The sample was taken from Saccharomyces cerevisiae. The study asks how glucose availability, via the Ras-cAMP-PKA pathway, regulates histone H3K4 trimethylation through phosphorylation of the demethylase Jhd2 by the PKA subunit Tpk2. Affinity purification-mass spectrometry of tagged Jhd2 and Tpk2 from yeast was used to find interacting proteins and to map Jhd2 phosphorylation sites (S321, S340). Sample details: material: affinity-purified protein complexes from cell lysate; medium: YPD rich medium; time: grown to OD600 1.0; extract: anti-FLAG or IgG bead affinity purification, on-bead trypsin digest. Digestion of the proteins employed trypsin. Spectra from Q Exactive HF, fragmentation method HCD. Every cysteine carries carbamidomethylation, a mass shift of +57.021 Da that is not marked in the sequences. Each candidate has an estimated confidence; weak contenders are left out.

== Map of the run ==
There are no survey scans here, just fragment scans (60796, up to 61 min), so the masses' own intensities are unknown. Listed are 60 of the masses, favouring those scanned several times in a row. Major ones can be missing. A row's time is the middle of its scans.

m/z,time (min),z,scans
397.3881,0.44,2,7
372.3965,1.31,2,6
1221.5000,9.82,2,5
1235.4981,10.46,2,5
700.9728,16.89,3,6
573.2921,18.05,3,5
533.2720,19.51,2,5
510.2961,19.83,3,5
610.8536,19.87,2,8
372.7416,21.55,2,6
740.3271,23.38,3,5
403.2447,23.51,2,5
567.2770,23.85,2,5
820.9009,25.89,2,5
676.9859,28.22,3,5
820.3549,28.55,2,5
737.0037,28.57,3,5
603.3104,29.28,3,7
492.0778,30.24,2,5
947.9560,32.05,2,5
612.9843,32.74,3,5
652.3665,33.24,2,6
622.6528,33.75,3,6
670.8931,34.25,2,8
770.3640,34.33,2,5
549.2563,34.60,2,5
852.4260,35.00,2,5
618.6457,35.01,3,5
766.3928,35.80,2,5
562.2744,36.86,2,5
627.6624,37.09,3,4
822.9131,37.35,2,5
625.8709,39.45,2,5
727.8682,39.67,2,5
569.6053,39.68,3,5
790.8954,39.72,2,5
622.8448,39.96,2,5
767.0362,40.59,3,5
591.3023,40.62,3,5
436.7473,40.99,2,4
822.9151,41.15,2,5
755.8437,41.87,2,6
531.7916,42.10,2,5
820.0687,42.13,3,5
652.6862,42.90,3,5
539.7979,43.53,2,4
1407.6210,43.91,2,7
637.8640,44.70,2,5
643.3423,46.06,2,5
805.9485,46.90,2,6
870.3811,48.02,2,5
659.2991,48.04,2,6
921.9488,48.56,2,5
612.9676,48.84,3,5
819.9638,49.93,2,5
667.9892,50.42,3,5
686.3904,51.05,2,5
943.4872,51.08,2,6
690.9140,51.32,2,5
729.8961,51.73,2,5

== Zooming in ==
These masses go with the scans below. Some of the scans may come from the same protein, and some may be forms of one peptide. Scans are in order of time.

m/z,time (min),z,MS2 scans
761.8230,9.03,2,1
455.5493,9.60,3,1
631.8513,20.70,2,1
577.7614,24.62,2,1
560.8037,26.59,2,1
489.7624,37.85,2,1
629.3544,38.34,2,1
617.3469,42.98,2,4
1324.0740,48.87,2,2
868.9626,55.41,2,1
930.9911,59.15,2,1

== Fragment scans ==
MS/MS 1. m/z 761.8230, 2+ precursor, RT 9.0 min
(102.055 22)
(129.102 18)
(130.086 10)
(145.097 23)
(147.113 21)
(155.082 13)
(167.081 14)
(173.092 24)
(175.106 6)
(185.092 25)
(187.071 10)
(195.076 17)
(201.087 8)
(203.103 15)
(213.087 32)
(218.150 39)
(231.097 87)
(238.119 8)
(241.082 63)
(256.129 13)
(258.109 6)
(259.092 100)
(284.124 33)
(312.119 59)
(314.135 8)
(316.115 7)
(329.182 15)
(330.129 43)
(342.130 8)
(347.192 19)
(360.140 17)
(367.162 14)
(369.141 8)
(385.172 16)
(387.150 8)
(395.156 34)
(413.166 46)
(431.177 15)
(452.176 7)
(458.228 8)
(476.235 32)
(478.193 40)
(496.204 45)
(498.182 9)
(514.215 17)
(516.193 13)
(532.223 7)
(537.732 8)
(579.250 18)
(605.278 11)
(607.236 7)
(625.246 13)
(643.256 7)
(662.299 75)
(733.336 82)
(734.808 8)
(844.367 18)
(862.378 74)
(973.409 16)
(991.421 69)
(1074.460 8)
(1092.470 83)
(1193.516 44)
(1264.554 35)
Best match: EEATTEEAGEEEAK
Conf.: confident, 99%
Marked peaks: a1+ = 102.055 | y1-H2O+ = 129.102 | y1-NH3+ = 130.086 | int AT-CO = 145.097 | y1+ = 147.113 | int AT-H2O = 155.082 | int AT = 173.092 | int TT-CO = 175.106 | int TT-H2O = 185.092 | int GE = 187.071 | int EA = 201.087 | int TT = 203.103 | y2+ = 218.150 | a2+ = 231.097 | b2-H2O+ = 241.082 | int EAG = 258.109 | b2+ = 259.092 | b3-H2O+ = 312.119 | int GEE = 316.115 | y3-H2O+ = 329.182 | b3+ = 330.129 | int TEE-H2O = 342.130 | y3+ = 347.192 | int TEE = 360.140 | int EEAG = 387.150 | b4-H2O+ = 413.166 | b4+ = 431.177 | y4-H2O+ = 458.228 | y4+ = 476.235 | b5-H2O+ = 514.215 | b5+ = 532.223 | y10-H2O++ = 537.732 | y5+ = 605.278 | b6-H2O+ = 643.256 | y6+ = 662.299 | y7+ = 733.336 | y8-H2O+ = 844.367 | y8+ = 862.378 | y9-H2O+ = 973.409 | y9+ = 991.421 | y10-H2O+ = 1074.460 | y10+ = 1092.470 | y11+ = 1193.516 | y12+ = 1264.554

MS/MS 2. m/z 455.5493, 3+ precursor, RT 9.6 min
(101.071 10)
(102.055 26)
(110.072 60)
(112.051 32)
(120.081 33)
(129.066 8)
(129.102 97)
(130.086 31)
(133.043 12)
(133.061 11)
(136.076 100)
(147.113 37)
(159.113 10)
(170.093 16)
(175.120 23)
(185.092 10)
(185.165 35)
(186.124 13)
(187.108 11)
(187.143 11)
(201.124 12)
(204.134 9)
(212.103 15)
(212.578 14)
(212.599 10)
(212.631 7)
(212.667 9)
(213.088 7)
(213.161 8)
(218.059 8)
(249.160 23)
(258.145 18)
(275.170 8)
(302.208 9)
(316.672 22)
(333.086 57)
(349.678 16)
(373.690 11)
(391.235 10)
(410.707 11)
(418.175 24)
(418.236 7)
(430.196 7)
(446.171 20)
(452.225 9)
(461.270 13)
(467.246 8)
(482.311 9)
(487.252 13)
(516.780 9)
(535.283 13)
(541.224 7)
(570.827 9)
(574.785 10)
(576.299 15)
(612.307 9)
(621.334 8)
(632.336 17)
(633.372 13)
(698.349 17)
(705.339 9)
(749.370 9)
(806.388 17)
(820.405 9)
Best match: CGDIITEDGKEK
Conf.: confident, 99%
Marked peaks: E immonium = 102.055 | y1-H2O+ = 129.102 | y1-NH3+ = 130.086 | a1+ = 133.043 | y1+ = 147.113 | b2+ = 218.059 | y2-H2O+ = 258.145 | b3+ = 333.086 | a4+ = 418.175 | int EDGK = 430.196 | b4+ = 446.171 | y4+ = 461.270 | y9++ = 516.780 | y5+ = 576.299 | y6+ = 705.339 | y7+ = 806.388

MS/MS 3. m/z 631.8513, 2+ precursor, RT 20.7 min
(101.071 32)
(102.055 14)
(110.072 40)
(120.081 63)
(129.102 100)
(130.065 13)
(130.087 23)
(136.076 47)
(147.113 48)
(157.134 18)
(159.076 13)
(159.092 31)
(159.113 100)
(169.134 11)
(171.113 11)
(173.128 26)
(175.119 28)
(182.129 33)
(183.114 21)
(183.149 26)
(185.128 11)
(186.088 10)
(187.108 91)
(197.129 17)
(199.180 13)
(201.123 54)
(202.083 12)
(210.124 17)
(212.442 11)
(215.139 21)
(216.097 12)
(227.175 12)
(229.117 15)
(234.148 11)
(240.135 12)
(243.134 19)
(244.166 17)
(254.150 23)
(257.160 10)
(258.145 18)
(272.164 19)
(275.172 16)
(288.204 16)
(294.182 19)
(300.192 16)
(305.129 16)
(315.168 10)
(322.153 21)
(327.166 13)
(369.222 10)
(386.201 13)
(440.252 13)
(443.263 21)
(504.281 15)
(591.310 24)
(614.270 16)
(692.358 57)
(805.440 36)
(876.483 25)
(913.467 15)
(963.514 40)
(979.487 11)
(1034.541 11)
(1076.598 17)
Best match: SVLSAITSTQQK
Conf.: confident, 99%
Marked peaks: Q immonium = 101.071 | y1-H2O+ = 129.102 | y1-NH3+ = 130.087 | y1+ = 147.113 | a2+ = 159.113 | b2+ = 187.108 | y2-H2O+ = 257.160 | y2-NH3+ = 258.145 | y2+ = 275.172 | b3+ = 300.192 | y3-NH3+ = 386.201 | b5-H2O+ = 440.252 | y4+ = 504.281 | y5+ = 591.310 | y6+ = 692.358 | y7+ = 805.440 | y8+ = 876.483 | y9+ = 963.514 | y10+ = 1076.598

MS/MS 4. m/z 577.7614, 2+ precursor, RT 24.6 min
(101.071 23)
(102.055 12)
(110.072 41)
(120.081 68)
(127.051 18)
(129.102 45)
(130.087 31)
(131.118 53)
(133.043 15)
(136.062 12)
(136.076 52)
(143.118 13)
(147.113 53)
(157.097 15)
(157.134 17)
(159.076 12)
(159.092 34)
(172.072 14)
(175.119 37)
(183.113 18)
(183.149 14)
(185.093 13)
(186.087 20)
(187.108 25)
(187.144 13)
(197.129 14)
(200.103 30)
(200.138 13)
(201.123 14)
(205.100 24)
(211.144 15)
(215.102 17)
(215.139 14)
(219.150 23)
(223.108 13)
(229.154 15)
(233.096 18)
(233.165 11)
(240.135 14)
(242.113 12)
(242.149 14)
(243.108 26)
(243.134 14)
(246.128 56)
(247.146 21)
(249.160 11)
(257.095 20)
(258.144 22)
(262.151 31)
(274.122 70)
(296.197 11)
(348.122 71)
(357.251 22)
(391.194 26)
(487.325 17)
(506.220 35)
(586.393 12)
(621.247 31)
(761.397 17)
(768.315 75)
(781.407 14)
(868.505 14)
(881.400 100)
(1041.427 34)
Best match: ICLFDDESR
Conf.: confident, 99%
Marked peaks: E immonium = 102.055 | F immonium = 120.081 | C(cam) immonium = 133.043 | y1+ = 175.119 | a2+ = 246.128 | y2+ = 262.151 | b2+ = 274.122 | y3+ = 391.194 | y4+ = 506.220 | y5+ = 621.247 | y6+ = 768.315 | y7+ = 881.400 | y8+ = 1041.427

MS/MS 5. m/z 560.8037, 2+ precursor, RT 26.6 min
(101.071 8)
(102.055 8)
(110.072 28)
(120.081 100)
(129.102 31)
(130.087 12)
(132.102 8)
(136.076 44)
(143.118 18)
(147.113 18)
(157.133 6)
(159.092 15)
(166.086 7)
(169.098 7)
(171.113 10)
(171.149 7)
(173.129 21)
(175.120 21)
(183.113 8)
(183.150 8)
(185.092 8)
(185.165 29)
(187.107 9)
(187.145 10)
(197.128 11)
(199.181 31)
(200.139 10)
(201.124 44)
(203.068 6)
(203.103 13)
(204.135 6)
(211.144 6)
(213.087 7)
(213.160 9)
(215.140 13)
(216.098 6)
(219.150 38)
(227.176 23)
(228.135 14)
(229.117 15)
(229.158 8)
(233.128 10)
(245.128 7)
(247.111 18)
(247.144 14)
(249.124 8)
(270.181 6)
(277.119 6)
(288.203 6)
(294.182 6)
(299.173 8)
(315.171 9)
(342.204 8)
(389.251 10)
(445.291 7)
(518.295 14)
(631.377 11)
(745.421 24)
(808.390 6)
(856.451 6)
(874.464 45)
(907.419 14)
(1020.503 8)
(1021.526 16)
Best match: VFENLETIR
Conf.: confident, 99%
Marked peaks: E immonium = 102.055 | F immonium = 120.081 | y1+ = 175.120 | a2+ = 219.150 | b2+ = 247.144 | y2+ = 288.203 | y3+ = 389.251 | y4+ = 518.295 | y5+ = 631.377 | y6+ = 745.421 | y7-H2O+ = 856.451 | y7+ = 874.464 | y8+ = 1021.526

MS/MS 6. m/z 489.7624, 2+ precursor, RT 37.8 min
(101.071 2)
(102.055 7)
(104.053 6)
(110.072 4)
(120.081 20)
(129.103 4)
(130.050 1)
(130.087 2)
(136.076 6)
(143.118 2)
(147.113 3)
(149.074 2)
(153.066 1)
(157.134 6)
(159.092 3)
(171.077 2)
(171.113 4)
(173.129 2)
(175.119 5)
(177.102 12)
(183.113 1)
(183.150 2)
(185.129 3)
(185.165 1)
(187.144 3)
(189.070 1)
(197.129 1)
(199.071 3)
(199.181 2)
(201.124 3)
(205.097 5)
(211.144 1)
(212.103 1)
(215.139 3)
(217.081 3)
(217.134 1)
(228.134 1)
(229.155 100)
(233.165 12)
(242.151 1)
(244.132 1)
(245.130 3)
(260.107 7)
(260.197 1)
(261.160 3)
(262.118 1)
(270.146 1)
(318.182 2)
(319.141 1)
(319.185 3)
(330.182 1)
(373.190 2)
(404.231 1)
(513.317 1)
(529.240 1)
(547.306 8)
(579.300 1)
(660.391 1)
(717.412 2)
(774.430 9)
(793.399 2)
Best match: GFGGIGAMLR
Conf.: leaning, 75%
Marked peaks: M immonium = 104.053 | F immonium = 120.081 | y1+ = 175.119 | a2+ = 177.102 | b2+ = 205.097 | int GGI = 228.134 | int IGA = 242.151 | int GAM = 260.107 | b3+ = 262.118 | b4+ = 319.141 | int IGAM = 373.190 | y5+ = 547.306 | y6+ = 660.391 | y7+ = 717.412 | y8+ = 774.430

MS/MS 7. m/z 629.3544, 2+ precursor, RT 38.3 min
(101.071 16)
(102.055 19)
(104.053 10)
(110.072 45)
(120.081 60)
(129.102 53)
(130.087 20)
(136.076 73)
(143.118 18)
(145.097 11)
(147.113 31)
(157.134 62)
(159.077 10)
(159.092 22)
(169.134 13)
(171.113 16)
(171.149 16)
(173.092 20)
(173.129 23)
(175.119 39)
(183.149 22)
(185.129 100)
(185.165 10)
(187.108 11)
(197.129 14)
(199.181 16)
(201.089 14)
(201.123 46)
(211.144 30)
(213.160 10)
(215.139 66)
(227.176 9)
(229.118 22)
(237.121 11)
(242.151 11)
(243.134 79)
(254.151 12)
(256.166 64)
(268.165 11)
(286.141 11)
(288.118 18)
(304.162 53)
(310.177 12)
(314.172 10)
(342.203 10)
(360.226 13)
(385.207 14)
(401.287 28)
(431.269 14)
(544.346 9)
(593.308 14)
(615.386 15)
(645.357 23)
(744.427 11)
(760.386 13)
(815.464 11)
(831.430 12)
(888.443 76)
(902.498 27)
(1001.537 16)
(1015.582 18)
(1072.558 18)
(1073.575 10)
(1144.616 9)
Best match: IELSAEALANVK
Conf.: confident, 99%
Marked peaks: E immonium = 102.055 | y1-H2O+ = 129.102 | y1-NH3+ = 130.087 | y1+ = 147.113 | a2+ = 215.139 | b2+ = 243.134 | int ALA = 256.166 | int SAE = 288.118 | int EAL = 314.172 | y3+ = 360.226 | int AEAL = 385.207 | y4+ = 431.269 | y5+ = 544.346 | y6+ = 615.386 | y7+ = 744.427 | y8+ = 815.464 | y9+ = 902.498 | y10+ = 1015.582 | y11+ = 1144.616

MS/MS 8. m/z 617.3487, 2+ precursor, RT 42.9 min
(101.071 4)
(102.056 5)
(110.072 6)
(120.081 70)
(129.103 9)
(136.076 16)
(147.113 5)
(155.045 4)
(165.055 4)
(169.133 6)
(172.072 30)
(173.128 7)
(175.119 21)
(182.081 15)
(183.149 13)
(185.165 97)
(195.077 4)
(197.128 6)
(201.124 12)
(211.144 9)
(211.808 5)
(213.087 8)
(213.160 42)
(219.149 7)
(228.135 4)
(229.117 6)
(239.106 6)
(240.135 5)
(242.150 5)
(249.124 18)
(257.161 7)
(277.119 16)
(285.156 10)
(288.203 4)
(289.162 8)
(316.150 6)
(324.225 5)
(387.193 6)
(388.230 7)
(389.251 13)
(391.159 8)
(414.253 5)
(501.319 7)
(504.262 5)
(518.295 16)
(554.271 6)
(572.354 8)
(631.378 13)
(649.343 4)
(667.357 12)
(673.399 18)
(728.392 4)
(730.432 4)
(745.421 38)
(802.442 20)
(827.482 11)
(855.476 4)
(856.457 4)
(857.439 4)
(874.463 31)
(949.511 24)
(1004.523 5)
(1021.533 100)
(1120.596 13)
Against scan 5, the neutral mass is about 113.09 Da heavier. Recurring here: that scan's y1+, y2+, y3+, y4+, y5+, y6+, y7+ and y8+.
Best match: IVFENLETIR
Conf.: fairly confident, 90%
Marked peaks: E immonium = 102.056 | F immonium = 120.081 | y1+ = 175.119 | a2+ = 185.165 | b2+ = 213.160 | int NL = 228.135 | int FE-CO = 249.124 | int FE = 277.119 | y2+ = 288.203 | y3+ = 389.251 | int FEN = 391.159 | y4+ = 518.295 | y5+ = 631.378 | y6-NH3+ = 728.392 | y6+ = 745.421 | y7-H2O+ = 856.457 | y7-NH3+ = 857.439 | y7+ = 874.463 | y8+ = 1021.533 | y9+ = 1120.596

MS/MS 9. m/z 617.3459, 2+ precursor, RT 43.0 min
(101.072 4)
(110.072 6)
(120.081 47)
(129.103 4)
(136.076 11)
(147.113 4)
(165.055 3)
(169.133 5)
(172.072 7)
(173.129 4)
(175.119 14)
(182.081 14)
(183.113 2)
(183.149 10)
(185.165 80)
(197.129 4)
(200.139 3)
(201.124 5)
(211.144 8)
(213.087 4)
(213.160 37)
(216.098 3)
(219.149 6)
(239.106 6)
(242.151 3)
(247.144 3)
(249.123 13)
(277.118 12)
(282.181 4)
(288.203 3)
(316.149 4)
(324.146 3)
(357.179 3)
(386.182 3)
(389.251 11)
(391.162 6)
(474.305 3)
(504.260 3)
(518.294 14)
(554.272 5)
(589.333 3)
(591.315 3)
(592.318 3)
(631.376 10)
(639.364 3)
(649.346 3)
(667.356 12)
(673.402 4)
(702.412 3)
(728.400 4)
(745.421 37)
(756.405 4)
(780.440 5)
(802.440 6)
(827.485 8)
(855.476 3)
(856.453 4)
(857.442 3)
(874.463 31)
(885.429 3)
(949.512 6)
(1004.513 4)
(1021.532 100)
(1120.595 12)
Same precursor as scan 8 and at about the same time. The peaks in common include scan 8's y2+, y3+, y4+, y5+, y6+, y7+, y8+ and y9+.
Best match: IVFENLETIR
Conf.: confident, 99%
Marked peaks: F immonium = 120.081 | y1+ = 175.119 | a2+ = 185.165 | b2+ = 213.160 | int VF-CO = 219.149 | int VF = 247.144 | int FE-CO = 249.123 | int FE = 277.118 | y2+ = 288.203 | int ENL = 357.179 | y3+ = 389.251 | int FEN = 391.162 | y4+ = 518.294 | y5+ = 631.376 | y6-NH3+ = 728.400 | y6+ = 745.421 | y7-H2O+ = 856.453 | y7-NH3+ = 857.442 | y7+ = 874.463 | y8-NH3+ = 1004.513 | y8+ = 1021.532 | y9+ = 1120.595

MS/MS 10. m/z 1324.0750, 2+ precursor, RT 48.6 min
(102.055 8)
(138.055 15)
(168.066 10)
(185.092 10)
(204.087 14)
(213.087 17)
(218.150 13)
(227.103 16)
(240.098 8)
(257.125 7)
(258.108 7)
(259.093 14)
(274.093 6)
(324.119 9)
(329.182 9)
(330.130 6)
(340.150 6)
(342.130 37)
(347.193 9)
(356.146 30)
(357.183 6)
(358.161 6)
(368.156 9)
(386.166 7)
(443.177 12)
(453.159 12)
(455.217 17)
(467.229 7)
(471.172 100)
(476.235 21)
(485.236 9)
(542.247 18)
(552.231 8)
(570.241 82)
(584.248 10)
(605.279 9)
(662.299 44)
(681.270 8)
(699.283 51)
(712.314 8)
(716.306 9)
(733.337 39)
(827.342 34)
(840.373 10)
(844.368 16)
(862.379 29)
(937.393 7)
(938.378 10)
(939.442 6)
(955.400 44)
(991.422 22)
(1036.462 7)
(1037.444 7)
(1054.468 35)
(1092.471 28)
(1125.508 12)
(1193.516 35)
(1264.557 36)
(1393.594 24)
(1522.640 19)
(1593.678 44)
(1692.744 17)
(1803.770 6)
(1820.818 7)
Relative to scan 1, this peptide measures about 1124.50 Da heavier. Shared peaks include that scan's y5+, y6+, y7+, y8+, y9+, y10+, y11+ and y12+.
Best match: DPEEVEQQVAEEATTEEAGEEEAK
Conf.: confident, 99%
Marked peaks: E immonium = 102.055 | a2+ = 185.092 | b2+ = 213.087 | y2+ = 218.150 | int PE = 227.103 | int EQ-H2O = 240.098 | int QQ = 257.125 | int EQ = 258.108 | int EE = 259.093 | b3-H2O+ = 324.119 | y3-H2O+ = 329.182 | int AEE = 330.130 | int EEV-H2O = 340.150 | b3+ = 342.130 | y3+ = 347.193 | int PEE = 356.146 | int EEV = 358.161 | int EQQ-H2O = 368.156 | int EQQ = 386.166 | a4+ = 443.177 | b4-H2O+ = 453.159 | int PEEV = 455.217 | b4+ = 471.172 | y4+ = 476.235 | int VEQQ = 485.236 | a5+ = 542.247 | b5-H2O+ = 552.231 | b5+ = 570.241 | y5+ = 605.279 | y6+ = 662.299 | b6-H2O+ = 681.270 | b6+ = 699.283 | int PEEVEQ = 712.314 | y7-NH3+ = 716.306 | y7+ = 733.337 | b7+ = 827.342 | y8-H2O+ = 844.368 | y8+ = 862.379 | b8-H2O+ = 937.393 | b8-NH3+ = 938.378 | b8+ = 955.400 | y9+ = 991.422 | b9-H2O+ = 1036.462 | b9-NH3+ = 1037.444 | b9+ = 1054.468 | y10+ = 1092.471 | b10+ = 1125.508 | y11+ = 1193.516 | y12+ = 1264.557 | y13+ = 1393.594 | y14+ = 1522.640 | y15+ = 1593.678 | y16+ = 1692.744 | y17-NH3+ = 1803.770 | y17+ = 1820.818

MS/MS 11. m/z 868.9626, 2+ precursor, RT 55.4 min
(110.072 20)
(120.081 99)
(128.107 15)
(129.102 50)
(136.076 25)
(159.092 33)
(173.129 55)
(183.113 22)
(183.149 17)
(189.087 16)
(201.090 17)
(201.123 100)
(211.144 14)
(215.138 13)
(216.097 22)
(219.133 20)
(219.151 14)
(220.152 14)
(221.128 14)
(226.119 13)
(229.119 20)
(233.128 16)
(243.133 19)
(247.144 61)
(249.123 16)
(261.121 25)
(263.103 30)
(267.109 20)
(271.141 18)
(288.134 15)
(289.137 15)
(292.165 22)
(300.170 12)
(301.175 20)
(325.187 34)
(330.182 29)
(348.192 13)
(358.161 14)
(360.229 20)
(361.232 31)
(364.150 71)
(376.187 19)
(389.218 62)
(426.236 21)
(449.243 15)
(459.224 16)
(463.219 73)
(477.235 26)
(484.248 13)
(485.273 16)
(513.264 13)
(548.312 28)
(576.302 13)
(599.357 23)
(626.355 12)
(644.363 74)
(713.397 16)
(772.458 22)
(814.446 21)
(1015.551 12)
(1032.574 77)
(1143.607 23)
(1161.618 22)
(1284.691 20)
Best match: VTFDIEPYKPINTSL
Conf.: confident, 99%
Marked peaks: F immonium = 120.081 | Y immonium = 136.076 | a2+ = 173.129 | b2-H2O+ = 183.113 | b2+ = 201.123 | y2+ = 219.133 | int PIN = 325.187 | b3-H2O+ = 330.182 | b3+ = 348.192 | int DIE = 358.161 | int TFD = 364.150 | int FDI = 376.187 | int PYK = 389.218 | int PINT = 426.236 | b4+ = 463.219 | int TFDI = 477.235 | int PINTS = 513.264 | a5+ = 548.312 | b5+ = 576.302 | int PYKPI = 599.357 | y6-H2O+ = 626.355 | y6+ = 644.363 | int PYKPIN = 713.397 | y7+ = 772.458 | y9-NH3+ = 1015.551 | y9+ = 1032.574 | y10-H2O+ = 1143.607 | y10+ = 1161.618

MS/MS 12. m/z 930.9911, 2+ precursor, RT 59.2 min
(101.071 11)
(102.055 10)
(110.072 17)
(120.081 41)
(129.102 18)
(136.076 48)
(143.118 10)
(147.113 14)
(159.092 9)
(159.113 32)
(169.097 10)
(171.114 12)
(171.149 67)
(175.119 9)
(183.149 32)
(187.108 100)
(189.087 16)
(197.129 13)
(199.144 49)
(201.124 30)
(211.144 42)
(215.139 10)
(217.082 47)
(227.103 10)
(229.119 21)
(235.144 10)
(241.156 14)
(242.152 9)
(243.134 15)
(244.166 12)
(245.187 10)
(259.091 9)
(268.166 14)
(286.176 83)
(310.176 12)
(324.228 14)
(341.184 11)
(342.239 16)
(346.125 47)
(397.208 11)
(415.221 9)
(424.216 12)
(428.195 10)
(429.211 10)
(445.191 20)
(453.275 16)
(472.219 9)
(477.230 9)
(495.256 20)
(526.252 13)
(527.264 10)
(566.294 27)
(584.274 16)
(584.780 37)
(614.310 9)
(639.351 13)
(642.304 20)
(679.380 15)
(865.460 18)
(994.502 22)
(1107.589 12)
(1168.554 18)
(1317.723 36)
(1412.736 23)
Best match: VVSEEPLIEWLAANYK
Conf.: confident, 99%
Marked peaks: E immonium = 102.055 | y1-H2O+ = 129.102 | Y immonium = 136.076 | y1+ = 147.113 | W immonium = 159.092 | a2+ = 171.149 | b2+ = 199.144 | b3-H2O+ = 268.166 | b3+ = 286.176 | y2+ = 310.176 | int PLI = 324.228 | int SEE = 346.125 | b4-H2O+ = 397.208 | b4+ = 415.221 | y3+ = 424.216 | int IEW = 429.211 | int VSEE = 445.191 | y4+ = 495.256 | b5-H2O+ = 526.252 | y5+ = 566.294 | int PLIEW = 639.351 | y6+ = 679.380 | y7+ = 865.460 | y8+ = 994.502 | y9+ = 1107.589 | y11+ = 1317.723

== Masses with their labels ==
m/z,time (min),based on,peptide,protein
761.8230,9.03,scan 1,EEATTEEAGEEEAK,RPS0A
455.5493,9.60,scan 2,CGDIITEDGKEK,SUP45
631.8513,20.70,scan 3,SVLSAITSTQQK,SUP45
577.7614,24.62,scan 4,ICLFDDESR,YER134C
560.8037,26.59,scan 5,VFENLETIR,SUP45
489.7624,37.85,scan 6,GFGGIGAMLR (uncertain),"SUP45, if the peptide is right"
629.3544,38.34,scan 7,IELSAEALANVK,SUP45
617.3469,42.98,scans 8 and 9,IVFENLETIR,SUP45
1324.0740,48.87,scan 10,DPEEVEQQVAEEATTEEAGEEEAK,RPS0A
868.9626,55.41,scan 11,VTFDIEPYKPINTSL,SUP45
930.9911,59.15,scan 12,VVSEEPLIEWLAANYK,SUP45

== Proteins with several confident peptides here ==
- Scans 1 and 10: 2 peptides of Small ribosomal subunit protein uS2A (RPS0A, P32905). These scans cover residues 206-229 of its 252 residues.
- Scans 2, 3, 5, 7, 8, 9, 11 and 12: 7 peptides of Eukaryotic peptide chain release factor subunit 1 (SUP45, P12385). These scans cover residues 67-78, 94-105, 107-121, 265-276, 318-327 and 363-378 of its 437 residues. Scan 6 may belong here too.